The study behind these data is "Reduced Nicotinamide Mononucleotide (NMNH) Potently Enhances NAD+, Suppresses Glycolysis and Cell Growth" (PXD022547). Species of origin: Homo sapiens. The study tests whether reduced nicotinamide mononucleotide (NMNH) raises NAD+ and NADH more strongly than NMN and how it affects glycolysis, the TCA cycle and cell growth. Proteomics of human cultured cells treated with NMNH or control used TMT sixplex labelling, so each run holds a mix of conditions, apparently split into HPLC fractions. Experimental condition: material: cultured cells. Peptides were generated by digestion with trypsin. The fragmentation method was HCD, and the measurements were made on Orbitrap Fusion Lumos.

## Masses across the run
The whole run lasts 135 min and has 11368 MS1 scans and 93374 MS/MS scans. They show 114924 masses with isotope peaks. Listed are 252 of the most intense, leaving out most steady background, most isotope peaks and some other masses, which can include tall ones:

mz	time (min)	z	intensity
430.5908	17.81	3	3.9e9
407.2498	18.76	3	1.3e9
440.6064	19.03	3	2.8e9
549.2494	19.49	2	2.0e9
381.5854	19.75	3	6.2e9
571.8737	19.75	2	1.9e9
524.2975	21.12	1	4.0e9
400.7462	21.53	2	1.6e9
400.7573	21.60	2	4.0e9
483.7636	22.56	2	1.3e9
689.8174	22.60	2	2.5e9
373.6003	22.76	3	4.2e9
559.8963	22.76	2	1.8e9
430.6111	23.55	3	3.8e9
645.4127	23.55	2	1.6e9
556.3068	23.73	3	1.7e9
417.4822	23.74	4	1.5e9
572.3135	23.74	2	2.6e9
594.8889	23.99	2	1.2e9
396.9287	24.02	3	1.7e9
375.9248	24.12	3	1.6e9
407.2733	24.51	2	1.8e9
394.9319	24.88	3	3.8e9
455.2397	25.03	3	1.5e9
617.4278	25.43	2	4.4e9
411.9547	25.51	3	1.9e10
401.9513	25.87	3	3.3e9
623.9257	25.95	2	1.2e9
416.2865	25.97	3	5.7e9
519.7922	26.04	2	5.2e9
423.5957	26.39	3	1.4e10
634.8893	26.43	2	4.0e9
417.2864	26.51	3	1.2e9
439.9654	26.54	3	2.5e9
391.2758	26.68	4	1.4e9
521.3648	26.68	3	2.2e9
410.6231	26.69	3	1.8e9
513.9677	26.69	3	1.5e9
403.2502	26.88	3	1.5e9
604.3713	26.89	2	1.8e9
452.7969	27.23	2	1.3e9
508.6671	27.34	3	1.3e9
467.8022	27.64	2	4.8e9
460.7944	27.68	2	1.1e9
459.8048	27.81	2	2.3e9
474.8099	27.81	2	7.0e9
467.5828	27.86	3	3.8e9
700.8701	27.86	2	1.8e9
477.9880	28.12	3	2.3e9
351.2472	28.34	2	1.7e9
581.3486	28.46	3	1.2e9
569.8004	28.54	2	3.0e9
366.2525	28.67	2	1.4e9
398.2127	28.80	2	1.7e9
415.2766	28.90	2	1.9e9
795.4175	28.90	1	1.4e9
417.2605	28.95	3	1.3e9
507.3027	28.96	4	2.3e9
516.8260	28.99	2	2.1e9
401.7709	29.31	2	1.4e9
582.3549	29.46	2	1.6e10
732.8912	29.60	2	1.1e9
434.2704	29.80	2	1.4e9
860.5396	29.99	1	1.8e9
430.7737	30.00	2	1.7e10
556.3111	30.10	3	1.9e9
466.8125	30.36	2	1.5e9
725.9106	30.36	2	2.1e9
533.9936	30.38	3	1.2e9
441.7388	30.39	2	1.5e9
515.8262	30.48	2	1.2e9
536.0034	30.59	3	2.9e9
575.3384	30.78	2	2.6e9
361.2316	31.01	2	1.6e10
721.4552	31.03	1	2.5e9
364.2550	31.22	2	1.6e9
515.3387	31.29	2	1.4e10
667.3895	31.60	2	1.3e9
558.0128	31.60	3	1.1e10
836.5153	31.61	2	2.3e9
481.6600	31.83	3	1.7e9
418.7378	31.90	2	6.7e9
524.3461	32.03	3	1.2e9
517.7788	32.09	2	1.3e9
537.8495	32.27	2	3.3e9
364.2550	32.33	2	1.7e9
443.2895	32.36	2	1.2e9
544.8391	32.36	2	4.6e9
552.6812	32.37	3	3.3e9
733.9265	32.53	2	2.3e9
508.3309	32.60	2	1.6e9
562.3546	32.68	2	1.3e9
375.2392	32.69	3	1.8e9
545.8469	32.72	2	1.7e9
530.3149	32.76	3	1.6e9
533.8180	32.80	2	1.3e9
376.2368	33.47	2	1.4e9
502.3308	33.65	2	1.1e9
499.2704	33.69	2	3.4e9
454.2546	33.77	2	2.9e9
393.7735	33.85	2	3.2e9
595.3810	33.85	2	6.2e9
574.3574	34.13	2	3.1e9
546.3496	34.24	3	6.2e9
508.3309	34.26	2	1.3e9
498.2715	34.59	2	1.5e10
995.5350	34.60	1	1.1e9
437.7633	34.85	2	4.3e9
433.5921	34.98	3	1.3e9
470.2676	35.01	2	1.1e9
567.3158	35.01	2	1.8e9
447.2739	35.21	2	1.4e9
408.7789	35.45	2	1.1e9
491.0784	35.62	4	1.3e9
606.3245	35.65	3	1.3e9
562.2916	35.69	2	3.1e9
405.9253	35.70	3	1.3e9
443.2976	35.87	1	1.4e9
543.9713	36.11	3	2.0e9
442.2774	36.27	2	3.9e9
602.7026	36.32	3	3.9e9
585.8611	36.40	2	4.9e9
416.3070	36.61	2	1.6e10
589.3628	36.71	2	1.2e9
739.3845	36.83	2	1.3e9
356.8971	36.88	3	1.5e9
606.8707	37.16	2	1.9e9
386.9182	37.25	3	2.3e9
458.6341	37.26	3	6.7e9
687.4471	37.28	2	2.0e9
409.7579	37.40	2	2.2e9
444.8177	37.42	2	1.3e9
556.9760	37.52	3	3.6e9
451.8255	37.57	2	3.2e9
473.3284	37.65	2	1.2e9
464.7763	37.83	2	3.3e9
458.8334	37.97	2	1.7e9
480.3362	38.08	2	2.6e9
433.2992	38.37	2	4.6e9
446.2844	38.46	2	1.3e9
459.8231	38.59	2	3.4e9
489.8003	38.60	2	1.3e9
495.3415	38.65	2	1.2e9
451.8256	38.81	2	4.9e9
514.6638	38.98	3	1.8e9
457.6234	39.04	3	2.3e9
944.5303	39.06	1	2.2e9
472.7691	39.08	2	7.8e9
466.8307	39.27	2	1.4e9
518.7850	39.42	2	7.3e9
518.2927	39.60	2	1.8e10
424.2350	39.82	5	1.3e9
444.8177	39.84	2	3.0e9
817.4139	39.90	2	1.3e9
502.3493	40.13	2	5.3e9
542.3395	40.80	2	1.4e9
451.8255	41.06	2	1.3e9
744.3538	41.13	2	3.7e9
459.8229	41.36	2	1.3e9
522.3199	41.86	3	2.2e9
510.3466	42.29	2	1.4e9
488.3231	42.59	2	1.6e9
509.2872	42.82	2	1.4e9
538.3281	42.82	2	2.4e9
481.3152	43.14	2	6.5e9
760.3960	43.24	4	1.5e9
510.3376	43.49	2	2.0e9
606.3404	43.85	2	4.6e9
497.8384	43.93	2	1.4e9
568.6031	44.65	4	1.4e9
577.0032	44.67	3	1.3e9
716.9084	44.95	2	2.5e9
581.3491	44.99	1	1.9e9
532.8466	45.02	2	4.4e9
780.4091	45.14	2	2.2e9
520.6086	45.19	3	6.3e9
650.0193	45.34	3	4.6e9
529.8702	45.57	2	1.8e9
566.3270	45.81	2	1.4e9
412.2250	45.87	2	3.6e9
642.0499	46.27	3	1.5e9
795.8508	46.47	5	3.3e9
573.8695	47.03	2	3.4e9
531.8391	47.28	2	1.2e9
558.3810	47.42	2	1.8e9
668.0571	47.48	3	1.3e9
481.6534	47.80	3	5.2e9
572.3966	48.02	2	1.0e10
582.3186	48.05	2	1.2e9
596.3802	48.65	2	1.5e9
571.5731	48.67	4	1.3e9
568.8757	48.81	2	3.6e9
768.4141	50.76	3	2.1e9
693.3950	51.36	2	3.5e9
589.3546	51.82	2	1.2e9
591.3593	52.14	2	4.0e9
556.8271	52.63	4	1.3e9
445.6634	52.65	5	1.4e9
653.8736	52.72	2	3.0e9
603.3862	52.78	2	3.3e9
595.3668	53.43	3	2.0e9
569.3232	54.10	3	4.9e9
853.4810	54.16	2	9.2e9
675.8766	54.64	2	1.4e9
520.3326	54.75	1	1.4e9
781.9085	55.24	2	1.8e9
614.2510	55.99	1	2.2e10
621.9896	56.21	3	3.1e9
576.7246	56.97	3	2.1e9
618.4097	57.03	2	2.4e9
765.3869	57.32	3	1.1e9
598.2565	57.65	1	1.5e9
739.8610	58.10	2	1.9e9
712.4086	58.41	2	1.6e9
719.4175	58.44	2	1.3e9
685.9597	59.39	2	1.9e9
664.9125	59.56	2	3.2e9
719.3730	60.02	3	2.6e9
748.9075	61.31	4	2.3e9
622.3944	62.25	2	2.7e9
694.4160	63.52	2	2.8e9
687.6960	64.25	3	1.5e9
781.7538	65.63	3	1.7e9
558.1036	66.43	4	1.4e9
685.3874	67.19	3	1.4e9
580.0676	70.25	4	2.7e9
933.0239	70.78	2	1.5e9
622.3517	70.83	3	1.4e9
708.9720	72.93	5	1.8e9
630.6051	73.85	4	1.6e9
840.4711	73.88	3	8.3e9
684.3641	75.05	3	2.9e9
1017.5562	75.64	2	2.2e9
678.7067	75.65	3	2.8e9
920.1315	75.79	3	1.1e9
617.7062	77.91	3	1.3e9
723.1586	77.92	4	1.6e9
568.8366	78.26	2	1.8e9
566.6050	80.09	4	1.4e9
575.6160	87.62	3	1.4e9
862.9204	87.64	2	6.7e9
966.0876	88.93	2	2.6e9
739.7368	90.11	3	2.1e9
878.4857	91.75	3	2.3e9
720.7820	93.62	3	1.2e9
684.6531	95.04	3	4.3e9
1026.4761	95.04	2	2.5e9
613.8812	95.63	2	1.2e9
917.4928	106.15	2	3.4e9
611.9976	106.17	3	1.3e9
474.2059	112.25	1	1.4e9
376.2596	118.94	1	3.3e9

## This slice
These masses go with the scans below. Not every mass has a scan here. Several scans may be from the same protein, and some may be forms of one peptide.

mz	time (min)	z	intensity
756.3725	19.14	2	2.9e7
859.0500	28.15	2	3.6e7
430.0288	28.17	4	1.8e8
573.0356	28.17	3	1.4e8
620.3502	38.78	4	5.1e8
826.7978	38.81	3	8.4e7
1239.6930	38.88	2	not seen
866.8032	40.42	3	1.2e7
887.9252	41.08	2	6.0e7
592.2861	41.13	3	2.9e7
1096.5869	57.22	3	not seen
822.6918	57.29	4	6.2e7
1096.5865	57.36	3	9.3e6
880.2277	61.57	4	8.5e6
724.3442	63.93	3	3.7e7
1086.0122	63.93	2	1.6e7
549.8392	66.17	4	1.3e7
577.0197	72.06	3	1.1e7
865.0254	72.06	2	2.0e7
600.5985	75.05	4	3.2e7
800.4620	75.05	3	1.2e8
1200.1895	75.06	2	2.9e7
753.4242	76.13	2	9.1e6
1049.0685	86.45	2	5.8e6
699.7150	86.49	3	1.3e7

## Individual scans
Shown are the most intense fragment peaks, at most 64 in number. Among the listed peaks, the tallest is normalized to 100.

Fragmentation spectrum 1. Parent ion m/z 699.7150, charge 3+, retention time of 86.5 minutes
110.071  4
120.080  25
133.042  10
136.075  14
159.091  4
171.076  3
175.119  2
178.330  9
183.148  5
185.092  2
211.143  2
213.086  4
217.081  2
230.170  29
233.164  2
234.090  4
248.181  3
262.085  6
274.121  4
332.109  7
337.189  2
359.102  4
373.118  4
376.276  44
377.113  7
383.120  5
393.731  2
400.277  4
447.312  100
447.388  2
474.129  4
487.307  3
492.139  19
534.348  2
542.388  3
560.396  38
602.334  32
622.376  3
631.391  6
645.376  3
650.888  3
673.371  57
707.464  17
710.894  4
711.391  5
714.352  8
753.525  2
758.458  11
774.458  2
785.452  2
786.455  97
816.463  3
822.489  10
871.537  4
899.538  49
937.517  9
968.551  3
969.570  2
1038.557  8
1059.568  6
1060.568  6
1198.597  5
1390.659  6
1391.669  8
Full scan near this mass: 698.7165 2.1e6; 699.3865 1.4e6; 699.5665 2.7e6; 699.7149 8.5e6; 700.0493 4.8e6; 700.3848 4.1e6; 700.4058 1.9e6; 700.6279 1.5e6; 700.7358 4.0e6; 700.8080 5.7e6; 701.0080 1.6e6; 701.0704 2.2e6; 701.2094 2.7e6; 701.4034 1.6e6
Labelled peaks:
  376.276 y1
  447.312 y2
  560.396 y3
  707.464 y4
  822.489 y5
  937.517 y6
  1038.557 y7
  1198.597 y8
  400.277 b2
  487.307 b3
  602.334 b4
  673.371 b5
  786.455 b6
  899.538 b7
  1059.568 b8
  1390.659 b11
  542.388 y3-H2O
  645.376 a5
  758.458 a6
  217.081 int. TD
  234.090 int. C[Carbamidomethyl]T-CO
  262.085 int. C[Carbamidomethyl]T
  274.121 int. IC[Carbamidomethyl]
  332.109 int. TDD
  359.102 int. C[Carbamidomethyl]TD-H2O
  377.113 int. C[Carbamidomethyl]TD
  492.139 int. C[Carbamidomethyl]TDD
  120.080 Imm-F
  133.042 Imm-C(cam)
  230.170 cleaved tag
  1060.568 b8 13C
  1391.669 b11 13C
Rank 1: [TMT6plex]-GLSDALIC[Carbamidomethyl]TDDFIAK[TMT6plex]
Est. probability: 99%
Protein: Mediator of RNA polymerase II transcription subunit 1 (MED1, Q15648)

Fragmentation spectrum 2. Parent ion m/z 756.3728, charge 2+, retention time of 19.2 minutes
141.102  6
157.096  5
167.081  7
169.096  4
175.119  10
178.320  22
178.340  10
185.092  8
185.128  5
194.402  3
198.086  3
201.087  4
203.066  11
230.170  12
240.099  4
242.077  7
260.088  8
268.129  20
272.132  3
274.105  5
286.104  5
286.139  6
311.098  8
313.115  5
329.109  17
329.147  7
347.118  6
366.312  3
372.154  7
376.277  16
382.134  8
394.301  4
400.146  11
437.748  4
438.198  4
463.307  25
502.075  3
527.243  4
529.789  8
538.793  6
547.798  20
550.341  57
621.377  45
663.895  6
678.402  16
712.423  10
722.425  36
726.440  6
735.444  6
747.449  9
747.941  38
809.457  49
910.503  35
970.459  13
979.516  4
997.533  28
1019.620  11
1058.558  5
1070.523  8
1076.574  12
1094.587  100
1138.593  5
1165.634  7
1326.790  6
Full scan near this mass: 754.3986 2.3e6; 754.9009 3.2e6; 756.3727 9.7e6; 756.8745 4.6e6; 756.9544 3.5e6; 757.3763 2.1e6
Labelled peaks:
  376.277 y1
  463.307 y2
  550.341 y3
  621.377 y4
  722.425 y5
  809.457 y6
  910.503 y7
  997.533 y8
  1094.587 y9
  547.798 y9++
  1165.634 y10
  203.066 b2
  260.088 b3
  347.118 b4
  979.516 y8-H2O
  1076.574 y9-H2O
  538.793 y9-H2O++
  242.077 b3-H2O
  329.109 b4-H2O
  400.146 b5-H2O
  141.102 int. AP-CO
  157.096 int. PS-CO
  167.081 int. PS-H2O
  169.096 int. AP
  185.092 int. PS
  268.129 int. PST-H2O
  286.139 int. PST
  230.170 cleaved tag
Rank 1: SDGSAPSTSTASSK[TMT6plex]
Est. probability: 99%
Protein: RNA-binding protein 15 (RBM15, Q96T37)

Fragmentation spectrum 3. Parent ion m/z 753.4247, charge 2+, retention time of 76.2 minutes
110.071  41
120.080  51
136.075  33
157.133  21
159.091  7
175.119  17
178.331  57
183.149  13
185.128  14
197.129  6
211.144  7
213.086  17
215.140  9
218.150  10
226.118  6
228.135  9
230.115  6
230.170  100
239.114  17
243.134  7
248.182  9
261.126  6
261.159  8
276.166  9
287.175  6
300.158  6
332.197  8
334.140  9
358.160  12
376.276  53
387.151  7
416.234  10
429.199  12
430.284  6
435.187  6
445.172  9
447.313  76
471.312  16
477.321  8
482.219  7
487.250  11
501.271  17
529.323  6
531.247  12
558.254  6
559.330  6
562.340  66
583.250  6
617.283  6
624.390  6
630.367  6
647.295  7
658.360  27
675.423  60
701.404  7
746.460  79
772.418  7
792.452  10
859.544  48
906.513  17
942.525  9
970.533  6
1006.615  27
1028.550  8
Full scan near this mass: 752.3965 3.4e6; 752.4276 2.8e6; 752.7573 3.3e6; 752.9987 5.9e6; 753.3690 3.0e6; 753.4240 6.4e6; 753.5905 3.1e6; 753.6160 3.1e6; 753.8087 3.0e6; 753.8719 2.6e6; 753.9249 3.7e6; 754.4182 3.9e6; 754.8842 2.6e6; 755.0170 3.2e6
Labelled peaks:
  376.276 y1
  447.313 y2
  562.340 y3
  675.423 y4
  746.460 y5
  859.544 y6
  1006.615 y7
  185.128 b2
  429.199 b4
  482.219 b5-H2O
  157.133 a2
  215.140 int. LE-CO
  243.134 int. LE
  261.159 int. FL
  300.158 int. AID
  332.197 int. AFL
  334.140 int. DAF
  358.160 int. LED
  120.080 Imm-F
  230.170 cleaved tag
Rank 1: ALEDAFLAIDAK[TMT6plex]
Est. probability: 99%
Protein: Protein phosphatase 1G (PPM1G, O15355)

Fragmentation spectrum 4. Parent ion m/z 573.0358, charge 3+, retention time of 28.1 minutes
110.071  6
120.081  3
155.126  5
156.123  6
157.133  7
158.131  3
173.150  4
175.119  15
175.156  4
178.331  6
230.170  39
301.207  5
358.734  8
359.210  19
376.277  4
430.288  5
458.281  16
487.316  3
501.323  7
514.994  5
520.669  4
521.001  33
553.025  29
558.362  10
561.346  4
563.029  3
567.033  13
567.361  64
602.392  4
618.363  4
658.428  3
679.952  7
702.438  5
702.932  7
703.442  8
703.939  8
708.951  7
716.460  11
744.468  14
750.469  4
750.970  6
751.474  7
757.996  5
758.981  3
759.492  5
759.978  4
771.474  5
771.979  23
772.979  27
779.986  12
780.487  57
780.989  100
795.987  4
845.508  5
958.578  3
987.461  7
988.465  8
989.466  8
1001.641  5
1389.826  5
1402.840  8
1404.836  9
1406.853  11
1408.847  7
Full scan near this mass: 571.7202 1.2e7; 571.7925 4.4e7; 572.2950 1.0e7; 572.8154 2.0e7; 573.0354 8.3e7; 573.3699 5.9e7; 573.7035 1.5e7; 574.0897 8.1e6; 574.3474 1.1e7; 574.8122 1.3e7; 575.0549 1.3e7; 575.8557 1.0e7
Labelled peaks:
  175.119 y1
  716.460 y4
  358.734 y4++
  845.508 y5
  658.428 y7++
  708.951 y8++
  301.207 b1
  1001.641 b5
  501.323 b5++
  679.952 b6++
  567.033 prec-H2O+++
  567.361 prec-NH3+++
  230.170 cleaved tag
Rank 1: [TMT6plex]-ATK[TMT6plex]LEK[TMT6plex]PSR
Est. probability: 99%
Protein: Nitric oxide synthase-interacting protein (NOSIP, Q9Y314)

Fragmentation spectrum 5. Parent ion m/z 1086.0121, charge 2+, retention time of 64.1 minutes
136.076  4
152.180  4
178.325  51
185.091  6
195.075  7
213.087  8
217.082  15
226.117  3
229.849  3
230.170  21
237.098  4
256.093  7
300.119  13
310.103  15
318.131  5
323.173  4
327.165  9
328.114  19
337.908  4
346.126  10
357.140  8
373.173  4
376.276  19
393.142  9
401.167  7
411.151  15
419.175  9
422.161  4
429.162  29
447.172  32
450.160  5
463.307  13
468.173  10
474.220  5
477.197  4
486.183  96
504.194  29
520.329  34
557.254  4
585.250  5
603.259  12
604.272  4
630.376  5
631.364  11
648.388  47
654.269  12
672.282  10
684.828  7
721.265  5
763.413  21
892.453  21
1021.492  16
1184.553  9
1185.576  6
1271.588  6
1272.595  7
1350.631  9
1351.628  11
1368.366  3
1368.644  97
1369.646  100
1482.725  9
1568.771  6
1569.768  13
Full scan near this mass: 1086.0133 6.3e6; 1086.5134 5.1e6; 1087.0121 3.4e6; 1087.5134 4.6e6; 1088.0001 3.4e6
Labelled peaks:
  376.276 y1
  463.307 y2
  520.329 y3
  648.388 y4
  763.413 y5
  892.453 y6
  1021.492 y7
  1184.553 y8
  1271.588 y9
  1368.644 y10
  684.828 y10++
  1568.771 y12
  346.126 b3
  447.172 b4
  504.194 b5
  603.259 b6
  630.376 y4-H2O
  631.364 y4-NH3
  1350.631 y10-H2O
  1351.628 y10-NH3
  213.087 b2-H2O
  328.114 b3-H2O
  429.162 b4-H2O
  486.183 b5-H2O
  585.250 b6-H2O
  672.282 b7-H2O
  318.131 a3
  419.175 a4
  185.091 int. PS
  217.082 int. TD
  373.173 int. DTGV
  477.197 int. PSYE
  721.265 int. PSYEED
  136.076 Imm-Y
  230.170 cleaved tag
  1272.595 y9 13C
  1369.646 y10 13C
Rank 1: [Acetyl]-STDTGVSLPSYEEDQGSK[TMT6plex]
Est. probability: 99%
Protein: HIG1 domain family member 1A, mitochondrial (HIGD1A, Q9Y241)

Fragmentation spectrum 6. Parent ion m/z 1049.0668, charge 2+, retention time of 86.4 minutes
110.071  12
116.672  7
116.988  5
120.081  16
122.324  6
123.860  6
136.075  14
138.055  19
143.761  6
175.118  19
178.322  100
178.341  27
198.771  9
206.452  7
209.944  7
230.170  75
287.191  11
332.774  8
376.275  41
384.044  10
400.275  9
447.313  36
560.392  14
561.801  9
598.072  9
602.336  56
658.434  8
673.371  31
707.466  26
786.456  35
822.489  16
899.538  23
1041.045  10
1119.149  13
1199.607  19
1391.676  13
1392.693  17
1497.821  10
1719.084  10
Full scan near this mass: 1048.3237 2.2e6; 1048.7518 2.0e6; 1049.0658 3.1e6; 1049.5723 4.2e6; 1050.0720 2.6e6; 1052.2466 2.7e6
Same neutral mass as scan 1, in a different charge state and at about the same time. Shared peaks include scan 1's b5, b6, b7, y1, y2, y3, y4 and y5.
Labelled peaks:
  376.275 y1
  447.313 y2
  560.392 y3
  707.466 y4
  822.489 y5
  287.191 b1
  400.275 b2
  602.336 b4
  673.371 b5
  786.456 b6
  899.538 b7
  120.081 Imm-F
  230.170 cleaved tag
Rank 1: [TMT6plex]-GLSDALIC[Carbamidomethyl]TDDFIAK[TMT6plex]
Est. probability: 99%
Protein: Mediator of RNA polymerase II transcription subunit 1 (MED1, Q15648)

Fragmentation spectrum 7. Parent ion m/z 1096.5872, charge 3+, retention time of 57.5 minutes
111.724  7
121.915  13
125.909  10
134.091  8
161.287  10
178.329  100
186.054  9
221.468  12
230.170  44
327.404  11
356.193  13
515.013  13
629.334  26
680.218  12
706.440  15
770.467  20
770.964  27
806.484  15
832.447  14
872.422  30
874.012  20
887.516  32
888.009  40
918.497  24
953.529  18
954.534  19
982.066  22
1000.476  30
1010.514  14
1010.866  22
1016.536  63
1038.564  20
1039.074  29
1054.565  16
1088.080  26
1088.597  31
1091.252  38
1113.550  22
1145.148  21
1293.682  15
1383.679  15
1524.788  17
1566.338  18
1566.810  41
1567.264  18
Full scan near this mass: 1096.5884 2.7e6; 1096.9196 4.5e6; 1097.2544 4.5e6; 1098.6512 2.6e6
Labelled peaks:
  629.334 y6
  872.422 y9
  1000.476 y10
  1113.550 y11
  1383.679 y14
  954.534 b7
  770.467 b10++
  887.516 b12++
  1038.564 b15++
  1088.080 b16++
  356.193 y3-NH3
  230.170 cleaved tag
  770.964 b10++ 13C
  1039.074 b15++ 13C
Rank 1: AGIPK[TMT6plex]EEVK[TMT6plex]EAYMGNVLQGGEGQAPTR
Est. probability: 90%
Protein: Acetyl-CoA acetyltransferase, mitochondrial (ACAT1, P24752)

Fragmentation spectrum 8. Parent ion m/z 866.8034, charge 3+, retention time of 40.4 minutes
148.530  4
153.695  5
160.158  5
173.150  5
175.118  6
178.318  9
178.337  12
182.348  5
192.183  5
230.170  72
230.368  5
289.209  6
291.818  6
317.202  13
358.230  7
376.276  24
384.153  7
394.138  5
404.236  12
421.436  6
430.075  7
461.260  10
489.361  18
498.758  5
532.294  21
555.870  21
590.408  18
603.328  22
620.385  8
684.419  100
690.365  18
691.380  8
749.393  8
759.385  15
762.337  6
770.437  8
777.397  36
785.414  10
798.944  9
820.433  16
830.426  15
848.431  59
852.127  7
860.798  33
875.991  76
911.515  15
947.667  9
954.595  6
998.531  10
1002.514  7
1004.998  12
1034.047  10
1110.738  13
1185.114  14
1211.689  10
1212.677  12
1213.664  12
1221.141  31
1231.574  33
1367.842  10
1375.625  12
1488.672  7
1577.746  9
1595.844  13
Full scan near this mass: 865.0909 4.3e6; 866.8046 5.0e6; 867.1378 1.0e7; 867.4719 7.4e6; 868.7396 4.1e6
Labelled peaks:
  376.276 y1
  489.361 y2
  590.408 y3
  947.667 y4
  1110.738 y5
  555.870 y5++
  620.385 y6++
  1367.842 y8
  684.419 y8++
  770.437 y10++
  798.944 y11++
  875.991 y13++
  911.515 y14++
  998.531 y16++
  1034.047 y17++
  317.202 b1
  404.236 b2
  461.260 b3
  532.294 b4
  603.328 b5
  690.365 b6
  777.397 b7
  848.431 b8
  1002.514 b10
  1231.574 b13
  1488.672 b16
  1004.998 b18++
  759.385 b7-H2O
  830.426 b8-H2O
  289.209 a1
  820.433 a8
  860.798 prec-H2O+++
  384.153 int. PGGGD
  230.170 cleaved tag
Rank 1: [TMT6plex]-SSGAASSAPGGGDGAEYK[TMT6plex]TLK[TMT6plex]
Est. probability: 99%
Protein: RNA-binding protein 15 (RBM15, Q96T37)

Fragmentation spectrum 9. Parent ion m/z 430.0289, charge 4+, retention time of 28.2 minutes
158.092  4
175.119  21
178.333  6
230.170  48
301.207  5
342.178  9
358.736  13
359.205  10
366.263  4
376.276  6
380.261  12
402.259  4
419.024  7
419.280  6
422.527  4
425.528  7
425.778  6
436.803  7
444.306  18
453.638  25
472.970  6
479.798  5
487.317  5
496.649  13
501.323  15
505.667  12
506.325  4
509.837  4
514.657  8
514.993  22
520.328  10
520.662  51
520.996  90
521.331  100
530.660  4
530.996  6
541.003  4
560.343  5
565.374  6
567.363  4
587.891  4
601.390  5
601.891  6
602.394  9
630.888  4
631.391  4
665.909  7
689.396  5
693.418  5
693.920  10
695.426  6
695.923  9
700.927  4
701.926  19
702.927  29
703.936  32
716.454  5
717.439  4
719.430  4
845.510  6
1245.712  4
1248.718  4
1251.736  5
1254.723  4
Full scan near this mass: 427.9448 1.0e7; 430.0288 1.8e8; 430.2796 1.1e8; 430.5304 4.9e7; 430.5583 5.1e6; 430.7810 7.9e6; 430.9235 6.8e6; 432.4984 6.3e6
The same neutral mass as scan 4, at another charge and at about the same time. Shared peaks include that scan's b1, b5++, y1, y4, y4++ and y5.
Labelled peaks:
  175.119 y1
  359.205 y3
  716.454 y4
  358.736 y4++
  845.510 y5
  479.798 y6++
  472.970 y8+++
  301.207 b1
  402.259 b2
  380.261 b3++
  436.803 b4++
  501.323 b5++
  453.638 b6+++
  514.993 b8+++
  158.092 y1-NH3
  342.178 y3-NH3
  425.528 prec-H2O++++
  425.778 prec-NH3++++
  230.170 cleaved tag
Rank 1: [TMT6plex]-ATK[TMT6plex]LEK[TMT6plex]PSR
Est. probability: 99%
Protein: Nitric oxide synthase-interacting protein (NOSIP, Q9Y314)

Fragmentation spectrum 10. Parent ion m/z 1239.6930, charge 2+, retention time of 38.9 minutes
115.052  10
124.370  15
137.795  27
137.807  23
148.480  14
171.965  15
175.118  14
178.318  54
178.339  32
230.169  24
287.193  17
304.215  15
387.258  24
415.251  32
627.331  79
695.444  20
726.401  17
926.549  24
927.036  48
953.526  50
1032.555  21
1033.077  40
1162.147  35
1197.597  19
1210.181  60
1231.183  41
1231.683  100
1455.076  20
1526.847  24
Labelled peaks:
  175.118 y1
  695.444 y3
  953.526 y5
  1197.597 y7
  287.193 b1
  415.251 b2
  627.331 b4
  726.401 b5
  387.258 a2
  1231.183 prec-NH3++
  230.169 cleaved tag
  1231.683 prec-NH3++ 13C
Rank 1: [TMT6plex]-GQPDVVVK[TMT6plex]EDEEYK[TMT6plex]R
Est. probability: 99%
Protein: Acetyl-CoA acetyltransferase, mitochondrial (ACAT1, P24752)

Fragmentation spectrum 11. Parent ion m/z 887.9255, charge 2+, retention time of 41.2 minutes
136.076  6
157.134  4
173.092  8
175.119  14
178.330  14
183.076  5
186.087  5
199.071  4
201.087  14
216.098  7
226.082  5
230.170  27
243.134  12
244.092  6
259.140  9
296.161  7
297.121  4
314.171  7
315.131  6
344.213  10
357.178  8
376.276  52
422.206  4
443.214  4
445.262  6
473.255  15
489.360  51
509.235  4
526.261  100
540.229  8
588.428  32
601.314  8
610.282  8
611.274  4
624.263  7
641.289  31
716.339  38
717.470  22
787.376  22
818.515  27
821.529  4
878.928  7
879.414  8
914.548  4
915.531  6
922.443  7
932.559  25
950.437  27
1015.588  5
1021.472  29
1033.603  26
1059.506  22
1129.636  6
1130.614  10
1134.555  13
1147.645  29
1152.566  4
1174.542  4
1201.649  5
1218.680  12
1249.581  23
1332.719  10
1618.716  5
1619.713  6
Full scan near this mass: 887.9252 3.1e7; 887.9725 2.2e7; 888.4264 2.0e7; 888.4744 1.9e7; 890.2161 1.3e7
Labelled peaks:
  175.119 y1
  526.261 y4
  641.289 y5
  1059.506 y9
  1174.542 y10
  344.213 b1
  473.255 b2
  601.314 b3
  716.339 b4
  787.376 b5
  950.437 b6
  1021.472 b7
  1134.555 b8
  1249.581 b9
  259.140 y2-NH3
  422.206 y3-NH3
  509.235 y4-NH3
  624.263 y5-NH3
  445.262 a2
  922.443 a6
  878.928 prec-H2O++
  879.414 prec-NH3++
  216.098 int. QD-CO
  244.092 int. QD
  315.131 int. QDA
  136.076 Imm-Y
  230.170 cleaved tag
Rank 1: [TMT6plex]-NEQDAYAIN[Deamidated]SYTR
Est. probability: 99%
Protein: Acetyl-CoA acetyltransferase, mitochondrial (ACAT1, P24752)

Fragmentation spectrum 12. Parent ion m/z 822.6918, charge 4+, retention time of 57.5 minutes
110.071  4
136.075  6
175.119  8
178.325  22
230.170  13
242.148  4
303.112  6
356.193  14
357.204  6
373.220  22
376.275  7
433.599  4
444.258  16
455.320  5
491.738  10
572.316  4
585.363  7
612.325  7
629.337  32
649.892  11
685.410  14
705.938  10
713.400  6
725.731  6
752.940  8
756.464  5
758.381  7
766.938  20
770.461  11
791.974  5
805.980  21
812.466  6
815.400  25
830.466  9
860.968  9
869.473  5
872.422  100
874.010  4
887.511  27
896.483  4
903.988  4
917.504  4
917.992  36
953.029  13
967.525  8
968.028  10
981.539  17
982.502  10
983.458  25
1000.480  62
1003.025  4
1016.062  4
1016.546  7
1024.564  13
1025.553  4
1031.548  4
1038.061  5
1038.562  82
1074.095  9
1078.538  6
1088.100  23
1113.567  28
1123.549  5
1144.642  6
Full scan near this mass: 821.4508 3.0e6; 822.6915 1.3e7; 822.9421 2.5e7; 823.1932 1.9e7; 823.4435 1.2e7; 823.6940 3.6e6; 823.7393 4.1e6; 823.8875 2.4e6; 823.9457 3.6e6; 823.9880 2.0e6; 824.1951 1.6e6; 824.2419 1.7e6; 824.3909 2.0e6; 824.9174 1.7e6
The same neutral mass as scan 7, at another charge and at about the same time. Recurring here: scan 7's b10++, b12++, b15++, b16++, y6, y9, y10 and y11.
Labelled peaks:
  175.119 y1
  373.220 y3
  444.258 y4
  572.316 y5
  629.337 y6
  758.381 y7
  815.400 y8
  872.422 y9
  1000.480 y10
  1113.567 y11
  242.148 b3
  705.938 b9++
  770.461 b10++
  805.980 b11++
  887.511 b12++
  953.029 b13++
  981.539 b14++
  1038.562 b15++
  1088.100 b16++
  725.731 b16+++
  1144.642 b17++
  356.193 y3-NH3
  983.458 y10-NH3
  491.738 y10-H2O++
  303.112 int. MGN
  455.320 int. PK[TMT6plex]
  713.400 int. PK[TMT6plex]EE
  812.466 int. PK[TMT6plex]EEV
  136.075 Imm-Y
  230.170 cleaved tag
Rank 1: AGIPK[TMT6plex]EEVK[TMT6plex]EAYMGNVLQGGEGQAPTR
Est. probability: 99%
Protein: Acetyl-CoA acetyltransferase, mitochondrial (ACAT1, P24752)

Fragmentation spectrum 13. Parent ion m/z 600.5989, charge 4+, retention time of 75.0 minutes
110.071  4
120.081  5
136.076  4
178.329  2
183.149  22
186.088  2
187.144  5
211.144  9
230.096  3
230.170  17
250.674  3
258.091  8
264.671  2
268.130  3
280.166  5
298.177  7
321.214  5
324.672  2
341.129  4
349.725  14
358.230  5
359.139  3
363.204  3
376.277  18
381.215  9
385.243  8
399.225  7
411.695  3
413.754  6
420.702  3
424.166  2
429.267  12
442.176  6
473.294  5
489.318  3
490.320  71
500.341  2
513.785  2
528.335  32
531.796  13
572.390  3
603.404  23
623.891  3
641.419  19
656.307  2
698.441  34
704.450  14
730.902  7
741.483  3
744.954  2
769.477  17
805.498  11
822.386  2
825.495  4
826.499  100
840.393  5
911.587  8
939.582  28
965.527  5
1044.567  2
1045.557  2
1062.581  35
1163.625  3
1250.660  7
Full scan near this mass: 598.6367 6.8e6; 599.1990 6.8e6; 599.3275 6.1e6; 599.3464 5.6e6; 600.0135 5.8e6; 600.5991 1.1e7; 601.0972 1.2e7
Labelled peaks:
  376.277 y1
  490.320 y2
  603.404 y3
  704.450 y4
  805.498 y5
  965.527 y6
  1062.581 y7
  531.796 y7++
  1163.625 y8
  1250.660 y9
  730.902 y11++
  358.230 b1
  429.267 b2
  528.335 b3
  641.419 b4
  698.441 b5
  769.477 b6
  826.499 b7
  939.582 b8
  473.294 y2-NH3
  1044.567 y7-H2O
  1045.557 y7-NH3
  500.341 a3
  741.483 a6
  911.587 a8
  183.149 int. LP-CO
  186.088 int. GAG
  211.144 int. LP
  230.096 int. PC[Carbamidomethyl]-CO
  258.091 int. PC[Carbamidomethyl]
  280.166 int. PIS-H2O
  298.177 int. PIS
  341.129 int. TPC[Carbamidomethyl]-H2O
  359.139 int. TPC[Carbamidomethyl]
  399.225 int. PIST
  656.307 int. PISTPC[Carbamidomethyl]
  230.170 cleaved tag
Rank 1: [TMT6plex]-QAVLGAGLPISTPC[Carbamidomethyl]TTINK[TMT6plex]
Est. probability: 99%
Protein: Acetyl-CoA acetyltransferase, mitochondrial (ACAT1, P24752)

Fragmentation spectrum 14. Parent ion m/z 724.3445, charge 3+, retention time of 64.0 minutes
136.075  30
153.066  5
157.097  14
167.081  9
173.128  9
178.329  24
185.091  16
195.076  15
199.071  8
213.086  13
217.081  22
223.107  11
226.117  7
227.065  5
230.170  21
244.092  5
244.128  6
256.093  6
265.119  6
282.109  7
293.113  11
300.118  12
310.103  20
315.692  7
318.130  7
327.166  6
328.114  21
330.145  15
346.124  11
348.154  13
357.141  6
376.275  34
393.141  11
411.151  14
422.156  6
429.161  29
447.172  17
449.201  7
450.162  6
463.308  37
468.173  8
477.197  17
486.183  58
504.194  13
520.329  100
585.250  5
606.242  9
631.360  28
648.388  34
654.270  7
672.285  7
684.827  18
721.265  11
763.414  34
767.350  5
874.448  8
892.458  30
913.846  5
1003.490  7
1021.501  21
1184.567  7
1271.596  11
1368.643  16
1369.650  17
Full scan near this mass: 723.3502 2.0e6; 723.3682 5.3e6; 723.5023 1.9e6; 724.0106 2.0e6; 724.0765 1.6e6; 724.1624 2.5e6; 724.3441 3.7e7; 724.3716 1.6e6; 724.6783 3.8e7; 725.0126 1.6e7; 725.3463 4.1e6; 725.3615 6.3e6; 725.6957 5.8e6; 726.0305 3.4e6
The same neutral mass as scan 5, at another charge and at about the same time. Recurring here: scan 5's y4, y5, y6, y7, y8, y9, y10 and y10++.
Labelled peaks:
  376.275 y1
  463.308 y2
  520.329 y3
  648.388 y4
  763.414 y5
  892.458 y6
  1021.501 y7
  1184.567 y8
  1271.596 y9
  1368.643 y10
  684.827 y10++
  346.124 b3
  447.172 b4
  504.194 b5
  631.360 y4-NH3
  315.692 y4-H2O++
  874.448 y6-H2O
  1003.490 y7-H2O
  213.086 b2-H2O
  328.114 b3-H2O
  429.161 b4-H2O
  486.183 b5-H2O
  585.250 b6-H2O
  672.285 b7-H2O
  318.130 a3
  157.097 int. GV
  167.081 int. PS-H2O
  185.091 int. PS
  199.071 int. TD-H2O
  217.081 int. TD
  226.117 int. GVS-H2O
  244.092 int. DQ
  244.128 int. GVS
  265.119 int. YE-CO
  293.113 int. YE
  330.145 int. PSY-H2O
  348.154 int. PSY
  422.156 int. YEE
  477.197 int. PSYE
  606.242 int. PSYEE
  721.265 int. PSYEED
  136.075 Imm-Y
  230.170 cleaved tag
  1369.650 y10 13C
Rank 1: [Acetyl]-STDTGVSLPSYEEDQGSK[TMT6plex]
Est. probability: 99%
Protein: HIG1 domain family member 1A, mitochondrial (HIGD1A, Q9Y241)

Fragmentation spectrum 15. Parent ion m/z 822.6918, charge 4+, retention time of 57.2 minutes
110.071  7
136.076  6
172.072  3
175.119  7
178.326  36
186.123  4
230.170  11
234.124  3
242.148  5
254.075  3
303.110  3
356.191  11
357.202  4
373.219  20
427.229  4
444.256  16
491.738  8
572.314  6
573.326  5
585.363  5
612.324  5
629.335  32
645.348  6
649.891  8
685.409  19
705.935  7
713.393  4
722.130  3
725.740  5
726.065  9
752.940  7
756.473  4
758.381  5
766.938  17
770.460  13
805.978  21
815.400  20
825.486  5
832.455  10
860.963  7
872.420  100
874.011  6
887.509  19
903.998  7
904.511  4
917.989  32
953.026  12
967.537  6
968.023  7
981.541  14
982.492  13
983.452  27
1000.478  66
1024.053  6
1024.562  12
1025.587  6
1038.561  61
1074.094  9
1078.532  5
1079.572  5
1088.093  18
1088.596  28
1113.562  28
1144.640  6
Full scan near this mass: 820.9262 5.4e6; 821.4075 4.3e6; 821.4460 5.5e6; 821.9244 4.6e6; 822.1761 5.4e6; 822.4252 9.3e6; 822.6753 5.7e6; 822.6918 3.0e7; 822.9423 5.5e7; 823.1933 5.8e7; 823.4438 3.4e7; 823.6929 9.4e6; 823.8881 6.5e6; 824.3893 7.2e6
The same precursor as scan 12 and at about the same time. Shared peaks include scan 12's y4, y5, y6, y7, y8, y9, y10 and y11.
Labelled peaks:
  175.119 y1
  373.219 y3
  444.256 y4
  572.314 y5
  629.335 y6
  758.381 y7
  815.400 y8
  872.420 y9
  1000.478 y10
  1113.562 y11
  242.148 b3
  705.935 b9++
  770.460 b10++
  805.978 b11++
  887.509 b12++
  953.026 b13++
  981.541 b14++
  1038.561 b15++
  1088.093 b16++
  725.740 b16+++
  1144.640 b17++
  356.191 y3-NH3
  427.229 y4-NH3
  983.452 y10-NH3
  491.738 y10-H2O++
  172.072 int. GN
  303.110 int. MGN
  136.076 Imm-Y
  230.170 cleaved tag
  1088.596 b16++ 13C
Rank 1: AGIPK[TMT6plex]EEVK[TMT6plex]EAYMGNVLQGGEGQAPTR
Est. probability: 99%
Protein: Acetyl-CoA acetyltransferase, mitochondrial (ACAT1, P24752)

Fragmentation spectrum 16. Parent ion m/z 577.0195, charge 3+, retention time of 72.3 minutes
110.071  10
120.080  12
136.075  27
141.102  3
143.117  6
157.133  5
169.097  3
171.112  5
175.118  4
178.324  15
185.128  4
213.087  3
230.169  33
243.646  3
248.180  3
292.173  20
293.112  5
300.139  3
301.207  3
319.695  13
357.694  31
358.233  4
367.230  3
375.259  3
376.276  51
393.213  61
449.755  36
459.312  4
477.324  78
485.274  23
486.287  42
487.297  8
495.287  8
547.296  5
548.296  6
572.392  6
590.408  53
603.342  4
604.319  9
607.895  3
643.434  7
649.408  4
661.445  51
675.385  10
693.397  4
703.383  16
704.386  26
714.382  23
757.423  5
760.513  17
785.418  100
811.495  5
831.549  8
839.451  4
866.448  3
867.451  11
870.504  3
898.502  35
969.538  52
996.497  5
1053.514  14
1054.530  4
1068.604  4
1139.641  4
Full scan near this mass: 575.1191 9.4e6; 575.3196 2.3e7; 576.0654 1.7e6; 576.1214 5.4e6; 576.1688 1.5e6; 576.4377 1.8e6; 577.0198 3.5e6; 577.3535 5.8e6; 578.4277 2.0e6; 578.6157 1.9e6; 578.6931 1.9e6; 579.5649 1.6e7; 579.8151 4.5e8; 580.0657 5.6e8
Labelled peaks:
  376.276 y1
  477.324 y2
  590.408 y3
  661.445 y4
  760.513 y5
  831.549 y6
  358.233 b1
  486.287 b2
  714.382 b4
  785.418 b5
  898.502 b6
  969.538 b7
  1068.604 b8
  1139.641 b9
  459.312 y2-H2O
  572.392 y3-H2O
  643.434 y4-H2O
  757.423 a5
  870.504 a6
  143.117 int. AV-CO
  157.133 int. AL-CO
  171.112 int. AV
  185.128 int. AL
  300.139 int. PMA
  230.169 cleaved tag
Rank 1: [TMT6plex]-QQPMALAVALTK[TMT6plex]
Est. probability: 99%
Protein: Lysosomal alpha-glucosidase (GAA, P10253)

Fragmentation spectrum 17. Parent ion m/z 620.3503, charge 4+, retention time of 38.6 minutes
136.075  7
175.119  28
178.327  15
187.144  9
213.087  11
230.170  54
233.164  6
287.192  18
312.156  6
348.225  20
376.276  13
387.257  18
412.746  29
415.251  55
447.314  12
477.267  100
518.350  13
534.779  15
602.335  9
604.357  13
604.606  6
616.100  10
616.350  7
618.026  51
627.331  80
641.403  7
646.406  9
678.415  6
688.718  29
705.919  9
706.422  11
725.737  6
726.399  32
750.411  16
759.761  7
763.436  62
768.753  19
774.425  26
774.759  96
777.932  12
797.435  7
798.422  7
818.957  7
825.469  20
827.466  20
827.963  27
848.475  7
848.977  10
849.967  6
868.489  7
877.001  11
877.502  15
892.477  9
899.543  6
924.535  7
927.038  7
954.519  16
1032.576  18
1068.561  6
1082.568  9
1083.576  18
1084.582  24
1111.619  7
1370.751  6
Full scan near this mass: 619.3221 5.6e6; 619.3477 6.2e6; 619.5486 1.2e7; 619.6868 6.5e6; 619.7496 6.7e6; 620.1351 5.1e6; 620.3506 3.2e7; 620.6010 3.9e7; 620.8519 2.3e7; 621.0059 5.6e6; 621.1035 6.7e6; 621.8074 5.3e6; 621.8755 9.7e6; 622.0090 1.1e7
The same neutral mass as scan 10, in a different charge state and at about the same time. The peaks in common include scan 10's b1, b2, b4, b5 and y1.
Labelled peaks:
  175.119 y1
  348.225 y3++
  412.746 y4++
  477.267 y5++
  1068.561 y6
  534.779 y6++
  777.932 y8++
  827.466 y9++
  877.001 y10++
  618.026 y11+++
  1032.576 y13++
  688.718 y13+++
  287.192 b1
  415.251 b2
  627.331 b4
  726.399 b5
  825.469 b6
  924.535 b7
  641.403 b8++
  705.919 b9++
  763.436 b10++
  827.963 b11++
  892.477 b12++
  678.415 y3-NH3
  868.489 y10-NH3++
  818.957 b11-H2O++
  387.257 a2
  616.100 prec-NH3++++
  213.087 int. PD
  312.156 int. PDV
  602.335 int. K[TMT6plex]ED
  136.075 Imm-Y
  230.170 cleaved tag
  616.350 prec-NH3++++ 13C
  706.422 b9++ 13C
  877.502 y10++ 13C
Rank 1: [TMT6plex]-GQPDVVVK[TMT6plex]EDEEYK[TMT6plex]R
Est. probability: 99%
Protein: Acetyl-CoA acetyltransferase, mitochondrial (ACAT1, P24752)

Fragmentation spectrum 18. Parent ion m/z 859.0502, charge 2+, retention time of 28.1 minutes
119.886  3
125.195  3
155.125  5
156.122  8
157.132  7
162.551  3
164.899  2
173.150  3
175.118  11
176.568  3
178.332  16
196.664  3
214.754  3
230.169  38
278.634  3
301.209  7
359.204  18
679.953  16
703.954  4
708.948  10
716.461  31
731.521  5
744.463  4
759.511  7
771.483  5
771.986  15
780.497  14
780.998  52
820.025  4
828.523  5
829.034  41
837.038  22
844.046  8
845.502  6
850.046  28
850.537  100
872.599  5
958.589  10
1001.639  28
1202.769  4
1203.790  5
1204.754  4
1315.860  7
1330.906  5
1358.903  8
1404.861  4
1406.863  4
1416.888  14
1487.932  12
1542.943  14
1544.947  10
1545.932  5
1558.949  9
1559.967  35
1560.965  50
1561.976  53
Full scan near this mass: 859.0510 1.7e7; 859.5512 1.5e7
The same neutral mass as scan 4, at another charge and at about the same time. The peaks in common include that scan's b1, b5, b6++, y1, y4, y5 and y8++.
Labelled peaks:
  175.118 y1
  359.204 y3
  716.461 y4
  845.502 y5
  958.589 y6
  1315.860 y7
  1416.888 y8
  708.948 y8++
  301.209 b1
  759.511 b3
  872.599 b4
  1001.639 b5
  1358.903 b6
  679.953 b6++
  771.986 b8++
  731.521 a3
  1330.906 a6
  850.046 prec-H2O++
  850.537 prec-NH3++
  230.169 cleaved tag
Rank 1: [TMT6plex]-ATK[TMT6plex]LEK[TMT6plex]PSR
Est. probability: 99%
Protein: Nitric oxide synthase-interacting protein (NOSIP, Q9Y314)

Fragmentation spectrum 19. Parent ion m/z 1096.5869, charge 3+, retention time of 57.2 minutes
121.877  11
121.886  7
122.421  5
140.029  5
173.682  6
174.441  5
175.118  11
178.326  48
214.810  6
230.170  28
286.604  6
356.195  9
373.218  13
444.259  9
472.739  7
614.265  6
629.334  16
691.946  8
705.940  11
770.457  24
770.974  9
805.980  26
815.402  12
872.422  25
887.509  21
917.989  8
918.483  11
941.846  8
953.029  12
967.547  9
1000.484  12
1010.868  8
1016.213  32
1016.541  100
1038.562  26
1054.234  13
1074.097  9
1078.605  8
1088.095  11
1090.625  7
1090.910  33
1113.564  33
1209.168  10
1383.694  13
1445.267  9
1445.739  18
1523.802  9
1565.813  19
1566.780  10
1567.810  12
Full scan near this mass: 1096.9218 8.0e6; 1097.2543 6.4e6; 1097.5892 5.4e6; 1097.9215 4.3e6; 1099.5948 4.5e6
Same neutral mass as scan 12, in a different charge state and at about the same time. Shared peaks include that scan's y1, y3, y4, y6, y8, y9, y10 and y11.
Labelled peaks:
  175.118 y1
  373.218 y3
  444.259 y4
  629.334 y6
  815.402 y8
  872.422 y9
  1000.484 y10
  1113.564 y11
  1383.694 y14
  1523.802 y24++
  705.940 b9++
  770.457 b10++
  805.980 b11++
  887.509 b12++
  953.029 b13++
  1038.562 b15++
  1088.095 b16++
  356.195 y3-NH3
  1090.910 prec-NH3+++
  230.170 cleaved tag
Rank 1: AGIPK[TMT6plex]EEVK[TMT6plex]EAYMGNVLQGGEGQAPTR
Est. probability: 99%
Protein: Acetyl-CoA acetyltransferase, mitochondrial (ACAT1, P24752)

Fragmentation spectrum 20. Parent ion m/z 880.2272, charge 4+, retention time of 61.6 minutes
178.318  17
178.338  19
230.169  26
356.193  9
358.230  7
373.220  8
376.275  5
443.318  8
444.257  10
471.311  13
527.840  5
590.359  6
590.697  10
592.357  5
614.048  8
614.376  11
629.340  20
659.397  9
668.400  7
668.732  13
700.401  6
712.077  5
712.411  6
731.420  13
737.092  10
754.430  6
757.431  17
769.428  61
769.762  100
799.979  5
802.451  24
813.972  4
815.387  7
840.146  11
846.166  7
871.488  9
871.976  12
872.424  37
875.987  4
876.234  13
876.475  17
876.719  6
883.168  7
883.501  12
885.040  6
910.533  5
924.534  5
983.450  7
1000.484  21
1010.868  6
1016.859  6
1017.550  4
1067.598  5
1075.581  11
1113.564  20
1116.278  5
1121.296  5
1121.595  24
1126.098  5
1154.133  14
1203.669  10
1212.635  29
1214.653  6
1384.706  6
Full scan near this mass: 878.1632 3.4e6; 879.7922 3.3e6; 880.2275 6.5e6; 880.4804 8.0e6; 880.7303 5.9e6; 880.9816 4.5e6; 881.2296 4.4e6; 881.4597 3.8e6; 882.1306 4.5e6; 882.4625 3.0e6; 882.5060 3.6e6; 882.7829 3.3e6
Against scan 7, this peptide measures about 230.14 Da heavier. Recurring here: scan 7's y6, y9, y10 and y11.
Labelled peaks:
  373.220 y3
  444.257 y4
  629.340 y6
  872.424 y9
  1000.484 y10
  1113.564 y11
  1212.635 y12
  358.230 b2
  471.311 b3
  527.840 b6++
  592.357 b7++
  885.040 b10++
  590.359 b10+++
  614.048 b11+++
  668.400 b12+++
  1067.598 b13++
  712.077 b13+++
  769.428 b15+++
  802.451 b16+++
  840.146 b17+++
  356.193 y3-NH3
  983.450 y10-NH3
  443.318 a3
  875.987 prec-NH3++++
  230.169 cleaved tag
  590.697 b10+++ 13C
  668.732 b12+++ 13C
  712.411 b13+++ 13C
  769.762 b15+++ 13C
  876.234 prec-NH3++++ 13C
Rank 1: [TMT6plex]-AGIPK[TMT6plex]EEVK[TMT6plex]EAYMGN[Deamidated]VLQGGEGQAPTR
Est. probability: 95%
Protein: Acetyl-CoA acetyltransferase, mitochondrial (ACAT1, P24752)

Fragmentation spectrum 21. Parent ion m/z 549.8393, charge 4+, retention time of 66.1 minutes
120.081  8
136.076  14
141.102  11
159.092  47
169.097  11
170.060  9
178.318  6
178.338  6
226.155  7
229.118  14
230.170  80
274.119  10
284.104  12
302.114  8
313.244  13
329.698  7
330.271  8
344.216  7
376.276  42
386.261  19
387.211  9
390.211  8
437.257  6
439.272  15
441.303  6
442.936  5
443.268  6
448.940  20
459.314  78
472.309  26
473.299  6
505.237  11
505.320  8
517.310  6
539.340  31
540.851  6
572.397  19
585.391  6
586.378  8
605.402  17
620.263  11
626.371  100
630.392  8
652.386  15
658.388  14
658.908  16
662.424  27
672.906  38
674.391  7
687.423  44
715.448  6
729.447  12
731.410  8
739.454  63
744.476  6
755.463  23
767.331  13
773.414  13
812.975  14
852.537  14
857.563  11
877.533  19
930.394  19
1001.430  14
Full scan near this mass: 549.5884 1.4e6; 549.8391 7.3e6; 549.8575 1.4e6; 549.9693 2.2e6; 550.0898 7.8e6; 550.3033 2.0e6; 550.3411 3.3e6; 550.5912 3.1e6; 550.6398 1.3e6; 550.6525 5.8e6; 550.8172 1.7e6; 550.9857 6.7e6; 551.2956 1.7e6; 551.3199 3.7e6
Labelled peaks:
  376.276 y1
  539.340 y2
  626.371 y3
  739.454 y4
  852.537 y5
  605.402 y6++
  662.424 y7++
  755.463 y8++
  812.975 y9++
  459.314 b2
  572.397 b3
  687.423 b4
  344.216 b4++
  437.257 b5++
  672.906 b7++
  448.940 b7+++
  729.447 b8++
  441.303 b2-H2O
  229.118 int. ID
  274.119 int. DW-CO
  302.114 int. DW
  472.309 int. NK[TMT6plex]
  585.391 int. NK[TMT6plex]I
  586.378 int. K[TMT6plex]ID
  658.388 int. WNK[TMT6plex]
  773.414 int. DWNK[TMT6plex]
  136.076 Imm-Y
  159.092 Imm-W
  230.170 cleaved tag
Rank 1: TK[TMT6plex]IDWNK[TMT6plex]ILSYK[TMT6plex]
Est. probability: 99%
Protein: F-actin-capping protein subunit alpha-1 (CAPZA1, P52907) (or a close relative)

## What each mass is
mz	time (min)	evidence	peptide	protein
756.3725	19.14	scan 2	SDGSAPSTSTASSK[TMT6plex]	RBM15
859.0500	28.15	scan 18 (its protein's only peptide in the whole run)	[TMT6plex]-ATK[TMT6plex]LEK[TMT6plex]PSR	NOSIP (rests on one peptide)
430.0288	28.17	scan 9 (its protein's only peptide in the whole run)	[TMT6plex]-ATK[TMT6plex]LEK[TMT6plex]PSR	NOSIP (rests on one peptide)
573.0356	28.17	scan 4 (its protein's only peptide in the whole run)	[TMT6plex]-ATK[TMT6plex]LEK[TMT6plex]PSR	NOSIP (rests on one peptide)
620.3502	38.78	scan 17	[TMT6plex]-GQPDVVVK[TMT6plex]EDEEYK[TMT6plex]R	ACAT1
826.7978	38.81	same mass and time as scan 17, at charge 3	[TMT6plex]-GQPDVVVK[TMT6plex]EDEEYK[TMT6plex]R	ACAT1
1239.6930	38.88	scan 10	[TMT6plex]-GQPDVVVK[TMT6plex]EDEEYK[TMT6plex]R	ACAT1
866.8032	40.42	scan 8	[TMT6plex]-SSGAASSAPGGGDGAEYK[TMT6plex]TLK[TMT6plex]	RBM15
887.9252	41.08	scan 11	[TMT6plex]-NEQDAYAIN[Deamidated]SYTR	ACAT1
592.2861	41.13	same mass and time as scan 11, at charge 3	[TMT6plex]-NEQDAYAIN[Deamidated]SYTR	ACAT1
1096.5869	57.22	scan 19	AGIPK[TMT6plex]EEVK[TMT6plex]EAYMGNVLQGGEGQAPTR	ACAT1
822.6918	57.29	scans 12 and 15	AGIPK[TMT6plex]EEVK[TMT6plex]EAYMGNVLQGGEGQAPTR	ACAT1
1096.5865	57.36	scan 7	AGIPK[TMT6plex]EEVK[TMT6plex]EAYMGNVLQGGEGQAPTR	ACAT1
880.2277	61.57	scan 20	[TMT6plex]-AGIPK[TMT6plex]EEVK[TMT6plex]EAYMGN[Deamidated]VLQGGEGQAPTR	ACAT1
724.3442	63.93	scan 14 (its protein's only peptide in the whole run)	[Acetyl]-STDTGVSLPSYEEDQGSK[TMT6plex]	HIGD1A (rests on one peptide)
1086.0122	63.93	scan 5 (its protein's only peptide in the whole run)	[Acetyl]-STDTGVSLPSYEEDQGSK[TMT6plex]	HIGD1A (rests on one peptide)
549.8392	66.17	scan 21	TK[TMT6plex]IDWNK[TMT6plex]ILSYK[TMT6plex]	CAPZA1 (or a close relative)
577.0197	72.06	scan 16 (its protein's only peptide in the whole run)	[TMT6plex]-QQPMALAVALTK[TMT6plex]	GAA (rests on one peptide)
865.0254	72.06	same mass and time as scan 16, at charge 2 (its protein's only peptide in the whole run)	[TMT6plex]-QQPMALAVALTK[TMT6plex]	GAA (rests on one peptide)
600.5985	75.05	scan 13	[TMT6plex]-QAVLGAGLPISTPC[Carbamidomethyl]TTINK[TMT6plex]	ACAT1
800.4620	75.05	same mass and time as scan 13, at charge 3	[TMT6plex]-QAVLGAGLPISTPC[Carbamidomethyl]TTINK[TMT6plex]	ACAT1
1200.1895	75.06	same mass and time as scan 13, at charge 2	[TMT6plex]-QAVLGAGLPISTPC[Carbamidomethyl]TTINK[TMT6plex]	ACAT1
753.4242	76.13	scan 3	ALEDAFLAIDAK[TMT6plex]	PPM1G
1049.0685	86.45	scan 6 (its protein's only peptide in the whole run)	[TMT6plex]-GLSDALIC[Carbamidomethyl]TDDFIAK[TMT6plex]	MED1 (rests on one peptide)
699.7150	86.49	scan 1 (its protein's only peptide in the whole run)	[TMT6plex]-GLSDALIC[Carbamidomethyl]TDDFIAK[TMT6plex]	MED1 (rests on one peptide)

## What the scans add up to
- Scans 2 and 8: 2 peptides of RNA-binding protein 15 (RBM15, Q96T37). These scans cover residues 153-173 and 749-762 of its 977 residues.
- Scans 7, 10, 11, 12, 13, 15, 17, 19 and 20: 4 peptides of Acetyl-CoA acetyltransferase, mitochondrial (ACAT1, P24752). These scans cover residues 79-124, 209-221 and 244-258 of its 427 residues.